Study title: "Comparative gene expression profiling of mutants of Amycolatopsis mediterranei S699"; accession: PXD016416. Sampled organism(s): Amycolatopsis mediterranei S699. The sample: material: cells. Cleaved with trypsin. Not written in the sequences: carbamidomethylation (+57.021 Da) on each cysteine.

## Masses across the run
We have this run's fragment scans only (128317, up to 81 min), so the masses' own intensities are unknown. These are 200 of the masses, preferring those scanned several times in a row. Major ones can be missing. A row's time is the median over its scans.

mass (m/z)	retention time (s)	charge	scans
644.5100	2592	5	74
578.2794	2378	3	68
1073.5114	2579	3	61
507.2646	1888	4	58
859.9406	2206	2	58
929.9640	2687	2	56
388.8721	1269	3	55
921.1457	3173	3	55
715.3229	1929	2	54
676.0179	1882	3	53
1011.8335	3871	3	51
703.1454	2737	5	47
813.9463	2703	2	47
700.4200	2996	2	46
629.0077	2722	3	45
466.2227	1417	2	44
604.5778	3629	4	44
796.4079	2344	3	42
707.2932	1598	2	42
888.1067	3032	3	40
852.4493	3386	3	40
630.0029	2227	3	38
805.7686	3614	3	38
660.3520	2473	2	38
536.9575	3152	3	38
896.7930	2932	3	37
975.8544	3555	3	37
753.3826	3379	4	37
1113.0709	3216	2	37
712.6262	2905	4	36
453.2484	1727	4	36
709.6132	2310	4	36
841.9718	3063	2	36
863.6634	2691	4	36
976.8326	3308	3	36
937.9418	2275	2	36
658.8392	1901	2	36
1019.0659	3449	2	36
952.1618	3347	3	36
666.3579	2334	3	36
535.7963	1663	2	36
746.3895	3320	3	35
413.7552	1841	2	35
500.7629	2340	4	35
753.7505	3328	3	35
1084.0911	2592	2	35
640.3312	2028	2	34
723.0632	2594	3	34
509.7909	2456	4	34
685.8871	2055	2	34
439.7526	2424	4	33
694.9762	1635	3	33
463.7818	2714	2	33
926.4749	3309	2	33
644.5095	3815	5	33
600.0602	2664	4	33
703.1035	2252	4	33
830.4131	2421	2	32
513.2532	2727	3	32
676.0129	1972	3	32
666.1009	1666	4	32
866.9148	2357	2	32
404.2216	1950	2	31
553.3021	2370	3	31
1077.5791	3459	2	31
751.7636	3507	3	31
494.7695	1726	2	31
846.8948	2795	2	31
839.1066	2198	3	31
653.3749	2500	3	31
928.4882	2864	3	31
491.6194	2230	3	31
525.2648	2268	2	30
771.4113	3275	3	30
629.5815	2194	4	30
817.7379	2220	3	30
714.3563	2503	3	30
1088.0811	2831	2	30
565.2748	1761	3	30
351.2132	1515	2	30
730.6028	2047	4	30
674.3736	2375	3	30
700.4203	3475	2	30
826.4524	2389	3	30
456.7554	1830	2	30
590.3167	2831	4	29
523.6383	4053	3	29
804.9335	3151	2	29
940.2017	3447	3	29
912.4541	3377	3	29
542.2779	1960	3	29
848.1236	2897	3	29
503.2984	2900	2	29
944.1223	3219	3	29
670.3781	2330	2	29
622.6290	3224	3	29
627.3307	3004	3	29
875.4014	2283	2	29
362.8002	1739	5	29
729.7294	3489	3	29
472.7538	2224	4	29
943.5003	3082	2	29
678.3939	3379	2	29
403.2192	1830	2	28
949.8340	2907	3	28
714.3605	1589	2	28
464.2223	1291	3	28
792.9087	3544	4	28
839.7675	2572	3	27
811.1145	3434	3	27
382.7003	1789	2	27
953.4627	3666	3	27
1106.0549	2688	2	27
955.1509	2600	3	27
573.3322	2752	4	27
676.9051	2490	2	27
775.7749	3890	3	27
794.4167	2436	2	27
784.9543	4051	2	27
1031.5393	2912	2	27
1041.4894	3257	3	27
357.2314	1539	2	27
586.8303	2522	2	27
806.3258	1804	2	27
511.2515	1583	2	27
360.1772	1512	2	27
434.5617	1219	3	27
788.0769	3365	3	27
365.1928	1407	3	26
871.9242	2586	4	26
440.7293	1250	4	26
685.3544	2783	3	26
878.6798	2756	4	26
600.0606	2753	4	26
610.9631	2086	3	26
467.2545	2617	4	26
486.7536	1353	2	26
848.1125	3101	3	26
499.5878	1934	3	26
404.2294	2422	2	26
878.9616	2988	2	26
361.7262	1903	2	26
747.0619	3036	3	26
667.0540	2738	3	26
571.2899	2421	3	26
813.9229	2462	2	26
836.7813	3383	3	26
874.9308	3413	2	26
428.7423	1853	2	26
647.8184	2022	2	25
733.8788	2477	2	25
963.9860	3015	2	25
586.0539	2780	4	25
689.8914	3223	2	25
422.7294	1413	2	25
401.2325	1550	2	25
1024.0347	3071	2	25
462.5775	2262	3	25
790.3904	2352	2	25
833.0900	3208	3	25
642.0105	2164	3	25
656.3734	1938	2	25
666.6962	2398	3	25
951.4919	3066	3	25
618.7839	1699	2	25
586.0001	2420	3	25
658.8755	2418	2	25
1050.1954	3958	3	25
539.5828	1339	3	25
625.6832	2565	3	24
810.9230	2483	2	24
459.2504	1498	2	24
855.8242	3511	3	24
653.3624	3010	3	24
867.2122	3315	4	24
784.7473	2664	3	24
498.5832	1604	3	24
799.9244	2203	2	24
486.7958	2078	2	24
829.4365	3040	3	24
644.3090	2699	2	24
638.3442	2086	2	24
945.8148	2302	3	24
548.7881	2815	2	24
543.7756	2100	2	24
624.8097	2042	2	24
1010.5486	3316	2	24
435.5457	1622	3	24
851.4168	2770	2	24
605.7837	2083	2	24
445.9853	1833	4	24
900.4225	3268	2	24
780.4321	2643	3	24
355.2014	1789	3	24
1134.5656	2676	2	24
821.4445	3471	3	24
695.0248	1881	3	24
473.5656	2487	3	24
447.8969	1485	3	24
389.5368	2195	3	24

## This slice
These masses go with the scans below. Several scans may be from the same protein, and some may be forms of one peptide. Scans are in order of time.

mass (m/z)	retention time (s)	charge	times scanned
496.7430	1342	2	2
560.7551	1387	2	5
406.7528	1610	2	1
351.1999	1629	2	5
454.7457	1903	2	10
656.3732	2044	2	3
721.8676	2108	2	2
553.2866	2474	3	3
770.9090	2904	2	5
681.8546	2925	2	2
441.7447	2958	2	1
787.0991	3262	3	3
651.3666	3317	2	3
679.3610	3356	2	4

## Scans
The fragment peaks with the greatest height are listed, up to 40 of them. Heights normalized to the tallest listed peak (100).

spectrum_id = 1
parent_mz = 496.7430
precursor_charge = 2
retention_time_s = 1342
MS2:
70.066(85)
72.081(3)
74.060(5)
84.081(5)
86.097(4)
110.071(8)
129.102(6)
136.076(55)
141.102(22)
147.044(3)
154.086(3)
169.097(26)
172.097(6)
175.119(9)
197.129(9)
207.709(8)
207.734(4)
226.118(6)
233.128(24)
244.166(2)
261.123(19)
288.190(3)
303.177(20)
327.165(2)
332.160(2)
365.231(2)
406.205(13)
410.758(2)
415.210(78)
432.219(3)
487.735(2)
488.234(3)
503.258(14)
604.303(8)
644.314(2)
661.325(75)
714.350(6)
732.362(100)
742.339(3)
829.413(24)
Peak annotations: y1 +R at 175.119; y2 +Q at 303.177; y3 +E at 432.219; y4 +A at 503.258; y5 +T at 604.303; y6 +G at 661.325; y7 +A at 732.362; y8 +P at 829.413; y8^2 at 415.210; b2 +YP at 261.123; b3 +A at 332.160; y7-H2O at 714.350; y8-H2O^2 at 406.205; a2 at 233.128; p-H2O^2 at 487.735; p-NH3^2 at 488.234; internal PA-CO at 141.102; internal PA at 169.097; internal PAG at 226.118; internal PAGT at 327.165; immonium P at 70.066; immonium T at 74.060; immonium Y at 136.076
Interpretation: YPAGTAEQR [99%]
From: N-acetyltransferase domain-containing protein (RAM_11855, A0A9R0NUJ4)

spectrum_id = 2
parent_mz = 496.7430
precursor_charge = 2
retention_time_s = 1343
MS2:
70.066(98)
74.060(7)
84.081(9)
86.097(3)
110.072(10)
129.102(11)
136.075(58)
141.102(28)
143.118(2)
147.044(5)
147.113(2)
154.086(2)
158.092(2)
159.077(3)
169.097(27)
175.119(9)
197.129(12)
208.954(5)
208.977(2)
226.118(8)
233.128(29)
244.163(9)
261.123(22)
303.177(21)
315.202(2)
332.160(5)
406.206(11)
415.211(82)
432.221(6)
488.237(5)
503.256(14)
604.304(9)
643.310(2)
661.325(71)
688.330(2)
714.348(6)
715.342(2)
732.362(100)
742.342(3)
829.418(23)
Same precursor as scan 1 and at about the same time. The peaks in common include that scan's y2, y3, y4, y5, y6, y7, y8 and y8^2.
Peak annotations: y1 +R at 175.119; y2 +Q at 303.177; y3 +E at 432.221; y4 +A at 503.256; y5 +T at 604.304; y6 +G at 661.325; y7 +A at 732.362; y8 +P at 829.418; y8^2 at 415.211; b2 +YP at 261.123; b3 +A at 332.160; y1-NH3 at 158.092; y6-H2O at 643.310; y7-H2O at 714.348; y7-NH3 at 715.342; y8-H2O^2 at 406.206; a2 at 233.128; internal PA-CO at 141.102; internal GT at 159.077; internal PA at 169.097; internal PAG at 226.118; immonium P at 70.066; immonium T at 74.060; immonium Y at 136.075
Interpretation: YPAGTAEQR [99%]
From: N-acetyltransferase domain-containing protein (RAM_11855, A0A9R0NUJ4)

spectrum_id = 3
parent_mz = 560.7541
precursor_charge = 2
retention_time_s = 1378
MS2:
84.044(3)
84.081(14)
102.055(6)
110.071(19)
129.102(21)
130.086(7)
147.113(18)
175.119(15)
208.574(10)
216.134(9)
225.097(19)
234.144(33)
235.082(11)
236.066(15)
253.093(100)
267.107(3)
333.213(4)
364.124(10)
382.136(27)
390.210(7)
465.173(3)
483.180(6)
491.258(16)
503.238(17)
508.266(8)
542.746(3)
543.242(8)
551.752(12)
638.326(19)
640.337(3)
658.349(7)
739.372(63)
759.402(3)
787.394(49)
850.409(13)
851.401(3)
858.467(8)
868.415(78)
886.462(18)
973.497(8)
Peak annotations: y1 +R at 175.119; y3 +SQ at 390.210; y4 +T at 491.258; y5 +F at 638.326; y6 +T at 739.372; y7 +E at 868.415; y8^2 +H at 503.238; b2 +DH at 253.093; b3 +E at 382.136; b4 +T at 483.180; y7-H2O at 850.409; b2-H2O at 235.082; b3-H2O at 364.124; b4-H2O at 465.173; a2 at 225.097; p-H2O^2 at 551.752; internal HE at 267.107; immonium E-H2O at 84.044; immonium E at 102.055; immonium H at 110.071
Interpretation: DHETFTSQR [99%]
From: Cytochrome P450 (RAM_32000, A0A9R0P212)
Further peaks fit a co-eluting peptide: RLEGTTEVSK [z=2] - y1 at 147.113; y2 at 234.144; y3 at 333.213; b6 at 658.349; b7 at 787.394; b8 at 886.462; b9 at 973.497

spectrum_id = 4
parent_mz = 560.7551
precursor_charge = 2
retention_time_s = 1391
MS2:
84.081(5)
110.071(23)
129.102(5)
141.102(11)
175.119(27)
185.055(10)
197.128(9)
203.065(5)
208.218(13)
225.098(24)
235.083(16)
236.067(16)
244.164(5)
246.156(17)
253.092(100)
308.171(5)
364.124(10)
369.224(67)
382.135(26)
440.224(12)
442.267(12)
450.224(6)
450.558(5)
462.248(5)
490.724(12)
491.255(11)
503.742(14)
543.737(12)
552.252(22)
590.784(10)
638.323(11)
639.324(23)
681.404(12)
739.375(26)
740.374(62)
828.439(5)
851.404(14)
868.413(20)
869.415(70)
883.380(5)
The same precursor as scan 3 and at about the same time. The peaks in common include scan 3's b2, b3, y1, y4, y5, y6 and y7.
Peak annotations: y1 +R at 175.119; y4 +TSQ at 491.255; y5 +F at 638.323; y6 +T at 739.375; y7 +E at 868.413; b2 +DH at 253.092; b3 +E at 382.135; b2-H2O at 235.083; b3-H2O at 364.124; a2 at 225.098; immonium H at 110.071
Interpretation: DHETFTSQR [99%]
From: Cytochrome P450 (RAM_32000, A0A9R0P212)

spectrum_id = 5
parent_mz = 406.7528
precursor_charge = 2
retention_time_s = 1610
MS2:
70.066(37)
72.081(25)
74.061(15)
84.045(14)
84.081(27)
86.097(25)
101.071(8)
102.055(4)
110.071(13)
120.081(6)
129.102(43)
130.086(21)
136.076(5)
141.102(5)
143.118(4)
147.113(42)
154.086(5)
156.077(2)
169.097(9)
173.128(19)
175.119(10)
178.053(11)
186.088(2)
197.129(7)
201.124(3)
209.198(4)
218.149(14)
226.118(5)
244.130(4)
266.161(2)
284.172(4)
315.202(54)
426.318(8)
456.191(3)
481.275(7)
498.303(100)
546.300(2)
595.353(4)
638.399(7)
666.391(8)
Peak annotations: y1 +K at 147.113; y2 +A at 218.149; y3 +P at 315.202; b4 at 498.303; b5 +P at 595.353; b6 +A at 666.391; y1-H2O at 129.102; y1-NH3 at 130.086; y2-NH3 at 201.124; b4-NH3 at 481.275; a6 at 638.399; internal PA-CO at 141.102; internal PA at 169.097; immonium P at 70.066; immonium K-NH3 at 84.081; immonium L/I at 86.097
Interpretation: RLLDPAK [90%]
From: Cytochrome P450 (RAM_32000, A0A9R0P212)

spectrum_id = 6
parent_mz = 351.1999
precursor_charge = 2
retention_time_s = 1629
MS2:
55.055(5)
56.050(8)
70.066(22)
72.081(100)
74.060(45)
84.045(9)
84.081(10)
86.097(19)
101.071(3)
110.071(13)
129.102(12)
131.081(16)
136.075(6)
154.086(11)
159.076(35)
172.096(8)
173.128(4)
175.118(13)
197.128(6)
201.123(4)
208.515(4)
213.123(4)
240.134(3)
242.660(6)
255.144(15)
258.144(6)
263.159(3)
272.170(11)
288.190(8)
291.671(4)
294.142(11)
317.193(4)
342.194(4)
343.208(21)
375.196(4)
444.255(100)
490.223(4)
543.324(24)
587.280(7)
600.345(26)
Peak annotations: y1 +R at 175.118; y2 +P at 272.170; y3 +A at 343.208; y4 +T at 444.255; y5 +V at 543.324; y6 +G at 600.345; b2 +TG at 159.076; b3 +V at 258.144; y2-NH3 at 255.144; y5-H2O^2 at 263.159; y6-H2O^2 at 291.671; b3-H2O at 240.134; a1 at 74.060; a2 at 131.081; p-H2O^2 at 342.194; internal VT-CO at 173.128; internal VT at 201.123; immonium P at 70.066; immonium V at 72.081
Interpretation: TGVTAPR [99%]
From: Secreted protein (RAM_13790, A0A9R0U830)

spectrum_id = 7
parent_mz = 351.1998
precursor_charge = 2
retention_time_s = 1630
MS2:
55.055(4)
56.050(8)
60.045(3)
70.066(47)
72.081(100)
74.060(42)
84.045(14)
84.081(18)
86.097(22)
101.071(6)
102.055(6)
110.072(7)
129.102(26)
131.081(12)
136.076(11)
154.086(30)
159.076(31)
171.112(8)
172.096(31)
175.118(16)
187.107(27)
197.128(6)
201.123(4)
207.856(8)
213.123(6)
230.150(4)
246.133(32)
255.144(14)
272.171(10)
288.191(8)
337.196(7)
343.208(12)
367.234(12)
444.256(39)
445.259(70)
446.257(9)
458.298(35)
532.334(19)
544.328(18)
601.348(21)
The same precursor as scan 6 and at about the same time. Shared peaks include scan 6's b2, y1, y2, y3 and y4.
Peak annotations: y1 +R at 175.118; y2 +P at 272.171; y3 +A at 343.208; y4 +T at 444.256; b2 +TG at 159.076; y2-NH3 at 255.144; a1 at 74.060; a2 at 131.081; a3 at 230.150; internal VT at 201.123; immonium P at 70.066; immonium V at 72.081
Interpretation: TGVTAPR [99%]
From: Secreted protein (RAM_13790, A0A9R0U830)

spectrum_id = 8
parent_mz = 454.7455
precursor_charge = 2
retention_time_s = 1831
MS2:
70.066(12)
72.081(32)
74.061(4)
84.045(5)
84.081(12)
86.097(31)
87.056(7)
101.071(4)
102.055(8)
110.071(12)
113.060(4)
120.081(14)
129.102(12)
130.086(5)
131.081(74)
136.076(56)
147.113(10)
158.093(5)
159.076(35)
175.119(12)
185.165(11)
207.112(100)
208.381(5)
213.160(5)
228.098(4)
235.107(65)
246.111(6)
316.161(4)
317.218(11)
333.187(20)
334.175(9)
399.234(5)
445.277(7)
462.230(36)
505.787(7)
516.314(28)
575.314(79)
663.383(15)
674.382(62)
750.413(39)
Peak annotations: y1 +K at 147.113; y3 +GL at 317.218; y4 +Q at 445.277; y5 +A at 516.314; y6 +F at 663.383; y7 +S at 750.413; b2 +SA at 159.076; b3 +S at 246.111; y1-H2O at 129.102; y1-NH3 at 130.086; b3-H2O at 228.098; a2 at 131.081; immonium Q-NH3 at 84.045; immonium K-NH3 at 84.081; immonium L/I at 86.097; immonium Q at 101.071; immonium F at 120.081
Interpretation: SASFAQGLK [98%]
From: Carboxymuconolactone decarboxylase (RAM_26400, A0A9R0P000)

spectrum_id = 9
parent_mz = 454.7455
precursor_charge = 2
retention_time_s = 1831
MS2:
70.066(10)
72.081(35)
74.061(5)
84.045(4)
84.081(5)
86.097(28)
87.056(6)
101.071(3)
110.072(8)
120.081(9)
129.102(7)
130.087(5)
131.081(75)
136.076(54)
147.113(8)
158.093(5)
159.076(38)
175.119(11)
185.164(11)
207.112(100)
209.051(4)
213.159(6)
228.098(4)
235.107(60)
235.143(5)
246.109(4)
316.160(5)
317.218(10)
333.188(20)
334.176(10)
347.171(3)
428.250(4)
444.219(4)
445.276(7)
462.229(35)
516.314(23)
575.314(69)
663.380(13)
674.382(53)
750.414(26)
Same precursor as scan 8 and at about the same time. Recurring here: scan 8's b2, b3, y1, y3, y4, y5, y6 and y7.
Peak annotations: y1 +K at 147.113; y3 +GL at 317.218; y4 +Q at 445.276; y5 +A at 516.314; y6 +F at 663.380; y7 +S at 750.414; b2 +SA at 159.076; b3 +S at 246.109; y1-H2O at 129.102; y1-NH3 at 130.087; y4-NH3 at 428.250; b3-H2O at 228.098; a2 at 131.081; internal FAQ at 347.171; immonium Q-NH3 at 84.045; immonium K-NH3 at 84.081; immonium L/I at 86.097; immonium Q at 101.071; immonium F at 120.081
Interpretation: SASFAQGLK [99%]
From: Carboxymuconolactone decarboxylase (RAM_26400, A0A9R0P000)

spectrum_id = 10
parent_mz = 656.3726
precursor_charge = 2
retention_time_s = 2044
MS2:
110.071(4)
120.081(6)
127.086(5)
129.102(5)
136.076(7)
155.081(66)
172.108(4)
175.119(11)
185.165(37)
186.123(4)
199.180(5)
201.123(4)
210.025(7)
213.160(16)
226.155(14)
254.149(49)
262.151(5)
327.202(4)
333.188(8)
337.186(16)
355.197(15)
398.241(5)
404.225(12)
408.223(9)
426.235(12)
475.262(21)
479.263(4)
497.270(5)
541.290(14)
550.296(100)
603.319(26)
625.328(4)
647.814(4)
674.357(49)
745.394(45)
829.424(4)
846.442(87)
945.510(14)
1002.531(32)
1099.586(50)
Peak annotations: y1 +R at 175.119; y2 +S at 262.151; y3 +A at 333.188; y4 +A at 404.225; y5 +A at 475.262; y6 +Q at 603.319; y7 +A at 674.357; y8 +A at 745.394; y9 +T at 846.442; y10 +V at 945.510; y11 +G at 1002.531; y12 +P at 1099.586; y12^2 at 550.296; b2 +IV at 213.160; y12-H2O^2 at 541.290; a2 at 185.165; internal PG-CO at 127.086; internal PG at 155.081; internal VT at 201.123; internal VPG at 254.149; internal PGVT at 355.197; internal PGVTA at 426.235; internal PGVTAA at 497.270
Interpretation: IVPGVTAAQAAASR [99%]
From: Precorrin-2 C20-methyltransferase (RAM_36230, A0A9R0UCA5)

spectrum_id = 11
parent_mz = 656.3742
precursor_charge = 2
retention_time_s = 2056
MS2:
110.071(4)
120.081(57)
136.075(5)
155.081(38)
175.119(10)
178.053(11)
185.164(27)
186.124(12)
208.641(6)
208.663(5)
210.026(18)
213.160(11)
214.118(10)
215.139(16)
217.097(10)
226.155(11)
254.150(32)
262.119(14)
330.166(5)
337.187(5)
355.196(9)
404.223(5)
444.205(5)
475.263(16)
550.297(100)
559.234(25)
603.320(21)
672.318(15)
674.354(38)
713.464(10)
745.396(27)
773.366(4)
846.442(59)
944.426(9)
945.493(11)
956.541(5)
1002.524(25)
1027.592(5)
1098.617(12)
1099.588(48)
The same precursor as scan 10 and at about the same time. The peaks in common include that scan's y5, y6, y7, y8, y9, y11, y12 and y12^2.
Peak annotations: y1 +R at 175.119; y4 +AAS at 404.223; y5 +A at 475.263; y6 +Q at 603.320; y7 +A at 674.354; y8 +A at 745.396; y9 +T at 846.442; y11 +GV at 1002.524; y12 +P at 1099.588; y12^2 at 550.297; b2 +IV at 213.160; a2 at 185.164; internal PG at 155.081; internal AAA at 214.118; internal VPG at 254.150; internal PGVT at 355.196
Interpretation: IVPGVTAAQAAASR [99%]
From: Precorrin-2 C20-methyltransferase (RAM_36230, A0A9R0UCA5)

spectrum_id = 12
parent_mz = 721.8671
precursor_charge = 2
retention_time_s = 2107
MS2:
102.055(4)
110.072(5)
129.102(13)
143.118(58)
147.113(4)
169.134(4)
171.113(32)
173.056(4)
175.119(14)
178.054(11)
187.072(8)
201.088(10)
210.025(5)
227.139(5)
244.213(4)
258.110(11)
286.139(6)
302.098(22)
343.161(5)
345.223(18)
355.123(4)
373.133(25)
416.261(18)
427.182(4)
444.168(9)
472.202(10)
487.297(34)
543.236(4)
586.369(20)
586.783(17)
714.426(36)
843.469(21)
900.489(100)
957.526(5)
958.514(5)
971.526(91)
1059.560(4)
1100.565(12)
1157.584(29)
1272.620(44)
Peak annotations: y1 +R at 175.119; y3 +GL at 345.223; y4 +A at 416.261; y5 +A at 487.297; y6 +V at 586.369; y7 +Q at 714.426; y8 +E at 843.469; y9 +G at 900.489; y10 +A at 971.526; y11 +E at 1100.565; y12 +G at 1157.584; y13 +D at 1272.620; b2 +AV at 171.113; b3 +D at 286.139; b4 +G at 343.161; b5 +E at 472.202; b6 +A at 543.236; a2 at 143.118; internal DG at 173.056; internal GE at 187.072; internal EA at 201.088; internal EQ at 258.110; internal DGE at 302.098; internal DGEA at 373.133; immonium E at 102.055
Interpretation: AVDGEAGEQVAAGLR [99%]
From: Carboxymuconolactone decarboxylase (RAM_26400, A0A9R0P000)

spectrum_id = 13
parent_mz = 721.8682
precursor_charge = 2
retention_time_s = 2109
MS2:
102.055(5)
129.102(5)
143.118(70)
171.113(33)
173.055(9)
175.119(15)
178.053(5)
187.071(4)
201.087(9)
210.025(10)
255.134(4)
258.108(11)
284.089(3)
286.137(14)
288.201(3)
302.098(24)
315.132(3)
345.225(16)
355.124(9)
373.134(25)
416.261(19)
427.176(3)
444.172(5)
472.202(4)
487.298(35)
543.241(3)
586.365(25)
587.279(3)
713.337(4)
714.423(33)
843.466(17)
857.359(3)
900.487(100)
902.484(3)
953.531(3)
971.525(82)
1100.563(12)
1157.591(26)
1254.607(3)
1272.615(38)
Same precursor as scan 12 and at about the same time. Recurring here: that scan's y6, y7, y8, y9, y10, y11, y12 and y13.
Peak annotations: y1 +R at 175.119; y2 +L at 288.201; y3 +G at 345.225; y4 +A at 416.261; y5 +A at 487.298; y6 +V at 586.365; y7 +Q at 714.423; y8 +E at 843.466; y9 +G at 900.487; y10 +A at 971.525; y11 +E at 1100.563; y12 +G at 1157.591; y13 +D at 1272.615; b2 +AV at 171.113; b3 +D at 286.137; b5 +GE at 472.202; b6 +A at 543.241; b9 +GEQ at 857.359; y13-H2O at 1254.607; a2 at 143.118; internal DG at 173.055; internal GE at 187.071; internal EA at 201.087; internal EQ at 258.108; internal DGE-H2O at 284.089; internal DGE at 302.098; internal GEQ at 315.132; internal DGEA at 373.134; immonium E at 102.055
Interpretation: AVDGEAGEQVAAGLR [99%]
From: Carboxymuconolactone decarboxylase (RAM_26400, A0A9R0P000)

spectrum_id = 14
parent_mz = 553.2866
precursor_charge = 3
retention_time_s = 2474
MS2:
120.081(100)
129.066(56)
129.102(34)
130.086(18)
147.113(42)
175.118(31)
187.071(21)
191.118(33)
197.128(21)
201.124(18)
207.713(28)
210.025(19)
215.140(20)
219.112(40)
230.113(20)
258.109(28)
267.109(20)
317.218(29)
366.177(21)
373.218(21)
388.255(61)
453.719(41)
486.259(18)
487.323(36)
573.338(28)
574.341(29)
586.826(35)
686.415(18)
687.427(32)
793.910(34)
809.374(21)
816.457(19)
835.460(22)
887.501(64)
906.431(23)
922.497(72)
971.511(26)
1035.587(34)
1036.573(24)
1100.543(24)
Peak annotations: y1 +K at 147.113; y3 +GI at 317.218; y4 +A at 388.255; y5 +V at 487.323; y8 +SNF at 835.460; y9 +S at 922.497; y10 +L at 1035.587; y11^2 +H at 586.826; y15^2 at 793.910; b2 +AG at 129.066; b3 +E at 258.109; y1-H2O at 129.102; y1-NH3 at 130.086; a3 at 230.113; internal GE at 187.071; internal LS at 201.124; internal EH at 267.109; internal VEH at 366.177; immonium F at 120.081
Interpretation: AGEVEHLSSNFVAGIK [90%]
From: Cytochrome P450 (RAM_32000, A0A9R0P212)

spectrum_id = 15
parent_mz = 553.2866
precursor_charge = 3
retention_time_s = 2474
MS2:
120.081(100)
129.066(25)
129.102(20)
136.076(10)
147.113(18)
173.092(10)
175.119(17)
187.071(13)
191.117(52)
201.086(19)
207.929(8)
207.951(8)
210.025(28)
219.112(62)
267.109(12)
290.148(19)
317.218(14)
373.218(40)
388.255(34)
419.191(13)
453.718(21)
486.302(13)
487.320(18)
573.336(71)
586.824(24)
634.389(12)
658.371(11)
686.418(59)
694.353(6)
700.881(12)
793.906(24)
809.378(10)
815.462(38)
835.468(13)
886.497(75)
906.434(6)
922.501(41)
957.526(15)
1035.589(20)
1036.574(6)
Same precursor as scan 14 and at about the same time. The peaks in common include that scan's y3, y4, y5, y8, y9, y10, y11^2 and y15^2.
Peak annotations: y1 +K at 147.113; y3 +GI at 317.218; y4 +A at 388.255; y5 +V at 487.320; y6 +F at 634.389; y8 +SN at 835.468; y9 +S at 922.501; y10 +L at 1035.589; y11^2 +H at 586.824; y13^2 +VE at 700.881; y15^2 +GE at 793.906; b2 +AG at 129.066; y1-H2O at 129.102; immonium F at 120.081
Interpretation: AGEVEHLSSNFVAGIK [90%]
From: Cytochrome P450 (RAM_32000, A0A9R0P212)

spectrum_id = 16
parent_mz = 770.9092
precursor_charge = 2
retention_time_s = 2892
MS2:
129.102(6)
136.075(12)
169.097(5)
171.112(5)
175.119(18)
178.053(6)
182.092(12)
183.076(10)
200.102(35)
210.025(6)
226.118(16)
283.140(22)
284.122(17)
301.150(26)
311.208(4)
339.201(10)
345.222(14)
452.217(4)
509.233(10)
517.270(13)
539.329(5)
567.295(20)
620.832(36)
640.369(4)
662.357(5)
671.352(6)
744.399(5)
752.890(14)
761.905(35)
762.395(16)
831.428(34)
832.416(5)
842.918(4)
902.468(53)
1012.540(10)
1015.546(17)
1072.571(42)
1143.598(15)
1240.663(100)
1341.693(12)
Peak annotations: y1 +R at 175.119; y3 +AV at 345.222; y5 +GD at 517.270; y7 +NL at 744.399; y8 +S at 831.428; y9 +A at 902.468; y10 +L at 1015.546; y11 +G at 1072.571; y12 +A at 1143.598; y13 +P at 1240.663; y13^2 at 620.832; y14 +T at 1341.693; y14^2 at 671.352; b2 +QA at 200.102; b3 +T at 301.150; y14-H2O^2 at 662.357; b2-H2O at 182.092; b2-NH3 at 183.076; b3-H2O at 283.140; b3-NH3 at 284.122; b5-NH3 at 452.217; b6-NH3 at 509.233; p-H2O^2 at 761.905; p-NH3^2 at 762.395; internal PA at 169.097; internal GL at 171.112; internal PAG at 226.118; internal PAGL at 339.201
Interpretation: QATPAGLASNLGDAVR [99%]
From: Secreted protein (RAM_13790, A0A9R0U830)

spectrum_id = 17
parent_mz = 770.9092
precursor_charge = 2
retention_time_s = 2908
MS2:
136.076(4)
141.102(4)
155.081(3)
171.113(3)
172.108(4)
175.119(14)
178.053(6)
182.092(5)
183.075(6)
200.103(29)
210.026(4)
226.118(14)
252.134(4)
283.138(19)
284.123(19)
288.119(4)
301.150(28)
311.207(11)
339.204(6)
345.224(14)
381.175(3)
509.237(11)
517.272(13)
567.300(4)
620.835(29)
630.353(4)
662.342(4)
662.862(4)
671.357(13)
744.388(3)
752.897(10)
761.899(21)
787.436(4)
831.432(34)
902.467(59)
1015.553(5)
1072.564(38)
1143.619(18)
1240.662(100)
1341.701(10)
The same precursor as scan 16 and at about the same time. Recurring here: that scan's y9, y10, y11, y12, y13, y13^2, y14 and y14^2.
Peak annotations: y1 +R at 175.119; y3 +AV at 345.224; y5 +GD at 517.272; y6 +L at 630.353; y8 +SN at 831.432; y9 +A at 902.467; y10 +L at 1015.553; y11 +G at 1072.564; y12 +A at 1143.619; y13 +P at 1240.662; y13^2 at 620.835; y14 +T at 1341.701; y14^2 at 671.357; b2 +QA at 200.103; b3 +T at 301.150; b2-H2O at 182.092; b2-NH3 at 183.075; b3-H2O at 283.138; b3-NH3 at 284.123; b4-NH3 at 381.175; b6-NH3 at 509.237; a2 at 172.108; p-H2O^2 at 761.899; internal GL at 171.113; internal PAG at 226.118; internal PAGL at 339.204
Interpretation: QATPAGLASNLGDAVR [99%]
From: Secreted protein (RAM_13790, A0A9R0U830)

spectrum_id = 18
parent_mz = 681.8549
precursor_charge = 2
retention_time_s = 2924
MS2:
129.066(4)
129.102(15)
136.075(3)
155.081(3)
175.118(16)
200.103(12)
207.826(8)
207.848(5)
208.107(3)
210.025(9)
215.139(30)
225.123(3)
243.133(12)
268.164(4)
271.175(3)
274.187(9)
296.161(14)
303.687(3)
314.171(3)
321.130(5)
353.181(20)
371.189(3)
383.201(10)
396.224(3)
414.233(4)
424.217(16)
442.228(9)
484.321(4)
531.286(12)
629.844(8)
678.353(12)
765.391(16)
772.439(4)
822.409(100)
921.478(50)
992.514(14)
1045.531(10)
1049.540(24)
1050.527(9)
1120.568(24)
Peak annotations: y1 +R at 175.118; y2 +V at 274.187; y5 +GAE at 531.286; y6 +F at 678.353; y7 +S at 765.391; y7^2 at 383.201; y8 +G at 822.409; y9 +V at 921.478; y10 +A at 992.514; y11 +G at 1049.540; y12 +A at 1120.568; b2 +EL at 243.133; b3 +A at 314.171; b4 +G at 371.189; b5 +A at 442.228; b2-H2O at 225.123; b3-H2O at 296.161; b4-H2O at 353.181; b5-H2O at 424.217; a2 at 215.139; a5 at 414.233; internal AG at 129.066; internal AGA at 200.103
Interpretation: ELAGAVGSFGAEVR [99%]
From: Secreted protein (RAM_13790, A0A9R0U830)

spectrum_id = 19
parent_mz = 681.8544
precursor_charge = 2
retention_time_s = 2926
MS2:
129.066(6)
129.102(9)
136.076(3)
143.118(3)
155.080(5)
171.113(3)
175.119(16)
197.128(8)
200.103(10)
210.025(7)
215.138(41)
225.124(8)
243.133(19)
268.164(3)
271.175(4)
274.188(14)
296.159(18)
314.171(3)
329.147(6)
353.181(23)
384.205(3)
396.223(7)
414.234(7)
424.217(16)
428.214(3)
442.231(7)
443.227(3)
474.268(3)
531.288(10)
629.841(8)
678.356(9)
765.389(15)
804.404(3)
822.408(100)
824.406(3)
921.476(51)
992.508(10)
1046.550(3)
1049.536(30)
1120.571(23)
The same precursor as scan 18 and at about the same time. Shared peaks include scan 18's y5, y6, y7, y8, y9, y10, y11 and y12.
Peak annotations: y1 +R at 175.119; y2 +V at 274.188; y4 +AE at 474.268; y5 +G at 531.288; y6 +F at 678.356; y7 +S at 765.389; y8 +G at 822.408; y9 +V at 921.476; y10 +A at 992.508; y11 +G at 1049.536; y12 +A at 1120.571; b2 +EL at 243.133; b3 +A at 314.171; b5 +GA at 442.231; y8-H2O at 804.404; b2-H2O at 225.124; b3-H2O at 296.159; b4-H2O at 353.181; b5-H2O at 424.217; a2 at 215.138; a5 at 414.234; internal AG at 129.066; internal AV-CO at 143.118; internal AV at 171.113; internal AGA at 200.103
Interpretation: ELAGAVGSFGAEVR [99%]
From: Secreted protein (RAM_13790, A0A9R0U830)

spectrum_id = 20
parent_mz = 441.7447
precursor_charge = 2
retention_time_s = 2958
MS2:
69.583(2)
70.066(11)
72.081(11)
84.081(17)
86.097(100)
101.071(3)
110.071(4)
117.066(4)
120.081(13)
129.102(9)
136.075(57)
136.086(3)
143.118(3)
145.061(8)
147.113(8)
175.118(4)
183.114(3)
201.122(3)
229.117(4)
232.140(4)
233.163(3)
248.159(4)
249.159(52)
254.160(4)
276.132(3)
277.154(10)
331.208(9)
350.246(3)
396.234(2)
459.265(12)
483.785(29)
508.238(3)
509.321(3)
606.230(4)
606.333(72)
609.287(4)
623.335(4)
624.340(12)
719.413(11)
Peak annotations: y1 +R at 175.118; y2 +G at 232.140; y3 +V at 331.208; y4 +Q at 459.265; y5 +F at 606.333; y6 +L at 719.413; b2 +YL at 277.154; a2 at 249.159; internal FQ at 276.132; immonium V at 72.081; immonium L/I at 86.097; immonium Q at 101.071; immonium F at 120.081; immonium Y at 136.075
Interpretation: YLFQVGR [99%]
From: ESX secretion-associated protein EspG (RAM_46580, A0A9R0P7W9)

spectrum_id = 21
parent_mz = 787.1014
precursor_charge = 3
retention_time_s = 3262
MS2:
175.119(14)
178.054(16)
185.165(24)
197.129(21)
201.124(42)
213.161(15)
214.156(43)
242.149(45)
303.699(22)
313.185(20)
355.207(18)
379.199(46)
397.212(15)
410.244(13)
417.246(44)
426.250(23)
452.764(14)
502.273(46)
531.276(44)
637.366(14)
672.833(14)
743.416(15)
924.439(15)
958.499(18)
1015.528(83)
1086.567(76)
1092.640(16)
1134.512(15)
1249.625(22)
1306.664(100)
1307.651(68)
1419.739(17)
Peak annotations: y3 +HAK at 355.207; y4 +F at 502.273; y6 +LQ at 743.416; y8 +SQ at 958.499; y9 +G at 1015.528; y10 +A at 1086.567; y11 +Y at 1249.625; y12 +G at 1306.664; y13 +L at 1419.739; b2 +QL at 242.149; b3 +A at 313.185; y2-NH3 at 201.124; b4-NH3 at 397.212; b7-H2O at 637.366; b12-H2O at 1092.640; a2 at 214.156
Interpretation: QLATVAALTALGYAGSQLQFHAK [99%]
From: Carboxymuconolactone decarboxylase (RAM_26400, A0A9R0P000)

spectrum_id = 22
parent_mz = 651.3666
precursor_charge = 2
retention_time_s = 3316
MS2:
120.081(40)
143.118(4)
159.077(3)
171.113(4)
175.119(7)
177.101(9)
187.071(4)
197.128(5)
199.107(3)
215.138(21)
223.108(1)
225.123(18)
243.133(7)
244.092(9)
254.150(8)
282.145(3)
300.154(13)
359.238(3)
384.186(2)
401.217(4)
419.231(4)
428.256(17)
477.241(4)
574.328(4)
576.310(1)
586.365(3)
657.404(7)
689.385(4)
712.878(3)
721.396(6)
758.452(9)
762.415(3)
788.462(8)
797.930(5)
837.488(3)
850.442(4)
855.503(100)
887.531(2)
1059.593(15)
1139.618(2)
Peak annotations: y1 +R at 175.119; y3 +AL at 359.238; y5 +NI at 586.365; y6 +A at 657.404; y7 +T at 758.452; y8 +P at 855.503; y8^2 at 428.256; y10 +GF at 1059.593; b2 +EL at 243.133; b3 +G at 300.154; y8-H2O at 837.488; b2-H2O at 225.123; b3-H2O at 282.145; a2 at 215.138; internal LG-CO at 143.118; internal LG at 171.113; internal PT at 199.107; internal PTAN at 384.186; immonium F at 120.081
Interpretation: ELGFPTANIALR [99%]
From: riboflavin kinase (RAM_12785, A0A9R0NUW8)
Further peaks fit a co-eluting peptide: DAGIAVGDIDHVVLVGGSTR [z=3] - b2 at 187.071; b3 at 244.092; y5 at 477.241; y6 at 576.310; y8 at 788.462; y9 at 887.531; y11 at 1139.618

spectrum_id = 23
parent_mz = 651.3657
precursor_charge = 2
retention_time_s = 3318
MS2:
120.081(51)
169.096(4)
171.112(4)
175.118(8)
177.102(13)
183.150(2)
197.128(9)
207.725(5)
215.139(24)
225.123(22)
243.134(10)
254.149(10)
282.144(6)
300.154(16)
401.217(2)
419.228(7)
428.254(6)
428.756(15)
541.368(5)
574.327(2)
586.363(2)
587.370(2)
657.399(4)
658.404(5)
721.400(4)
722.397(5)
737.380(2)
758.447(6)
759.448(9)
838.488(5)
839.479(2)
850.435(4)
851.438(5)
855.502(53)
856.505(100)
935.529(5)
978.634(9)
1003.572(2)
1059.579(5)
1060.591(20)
The same precursor as scan 22 and at about the same time. The peaks in common include that scan's b3, y1, y5, y6, y7, y8, y8^2 and y10.
Peak annotations: y1 +R at 175.118; y5 at 586.363; y6 +A at 657.399; y7 +T at 758.447; y8 +P at 855.502; y8^2 at 428.254; y10 +GF at 1059.579; b2 +EL at 243.134; b3 +G at 300.154; b2-H2O at 225.123; b3-H2O at 282.144; a2 at 215.139; internal LG at 171.112; immonium F at 120.081
Interpretation: ELGFPTANIALR [99%]
From: riboflavin kinase (RAM_12785, A0A9R0NUW8)

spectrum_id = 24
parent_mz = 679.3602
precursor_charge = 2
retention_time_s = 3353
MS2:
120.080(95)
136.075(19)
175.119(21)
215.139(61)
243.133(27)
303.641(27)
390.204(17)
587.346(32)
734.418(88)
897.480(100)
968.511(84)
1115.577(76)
Peak annotations: y1 +R at 175.119; y5 at 587.346; y6 +F at 734.418; y7 +Y at 897.480; y8 +A at 968.511; y9 +F at 1115.577; b2 +EL at 243.133; b3 +F at 390.204; a2 at 215.139; immonium F at 120.080; immonium Y at 136.075
Interpretation: ELFAYFAEIVR [99%]
From: Cytochrome P450 (RAM_32000, A0A9R0P212)

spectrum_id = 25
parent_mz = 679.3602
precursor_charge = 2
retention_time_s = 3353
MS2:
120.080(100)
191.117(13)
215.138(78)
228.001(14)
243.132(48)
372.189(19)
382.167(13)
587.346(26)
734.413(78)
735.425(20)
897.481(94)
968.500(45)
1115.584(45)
Same precursor as scan 24 and at about the same time. The peaks in common include that scan's b2, y5, y6, y7 and y9.
Peak annotations: y5 at 587.346; y6 +F at 734.413; y7 +Y at 897.481; y9 +FA at 1115.584; b2 +EL at 243.132; b3-H2O at 372.189; a2 at 215.138; immonium F at 120.080
Interpretation: ELFAYFAEIVR [90%]
From: Cytochrome P450 (RAM_32000, A0A9R0P212)

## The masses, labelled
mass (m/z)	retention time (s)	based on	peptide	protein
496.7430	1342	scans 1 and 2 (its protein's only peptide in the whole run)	YPAGTAEQR	N-acetyltransferase domain-containing protein (A0A9R0NUJ4) (rests on one peptide)
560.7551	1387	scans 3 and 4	DHETFTSQR	Cytochrome P450 (A0A9R0P212)
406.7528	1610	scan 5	RLLDPAK	Cytochrome P450 (A0A9R0P212)
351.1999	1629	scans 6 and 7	TGVTAPR	Secreted protein (A0A9R0U830)
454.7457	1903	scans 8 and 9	SASFAQGLK	Carboxymuconolactone decarboxylase (A0A9R0P000)
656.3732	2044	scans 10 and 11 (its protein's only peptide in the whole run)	IVPGVTAAQAAASR	Precorrin-2 C20-methyltransferase (A0A9R0UCA5) (rests on one peptide)
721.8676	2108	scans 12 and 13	AVDGEAGEQVAAGLR	Carboxymuconolactone decarboxylase (A0A9R0P000)
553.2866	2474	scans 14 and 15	AGEVEHLSSNFVAGIK	Cytochrome P450 (A0A9R0P212)
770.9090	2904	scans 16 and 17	QATPAGLASNLGDAVR	Secreted protein (A0A9R0U830)
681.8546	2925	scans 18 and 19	ELAGAVGSFGAEVR	Secreted protein (A0A9R0U830)
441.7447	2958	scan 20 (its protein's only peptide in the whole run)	YLFQVGR	ESX secretion-associated protein EspG (A0A9R0P7W9) (rests on one peptide)
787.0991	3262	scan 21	QLATVAALTALGYAGSQLQFHAK	Carboxymuconolactone decarboxylase (A0A9R0P000)
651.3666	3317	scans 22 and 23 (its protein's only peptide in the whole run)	ELGFPTANIALR	riboflavin kinase (A0A9R0NUW8) (rests on one peptide)
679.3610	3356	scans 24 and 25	ELFAYFAEIVR	Cytochrome P450 (A0A9R0P212)

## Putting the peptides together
- Scans 3, 4, 5, 14, 15, 24 and 25: 4 peptides of Cytochrome P450 (RAM_32000, A0A9R0P212). These scans cover residues 72-80, 135-141, 205-215 and 393-408 of its 418 residues.
- Scans 6, 7, 16, 17, 18 and 19: 3 peptides of Secreted protein (RAM_13790, A0A9R0U830). These scans cover residues 27-56 and 74-80 of its 101 residues.
- Scans 8, 9, 12, 13 and 21: 3 peptides of Carboxymuconolactone decarboxylase (RAM_26400, A0A9R0P000). These scans cover residues 10-18, 67-89 and 163-177 of its 271 residues.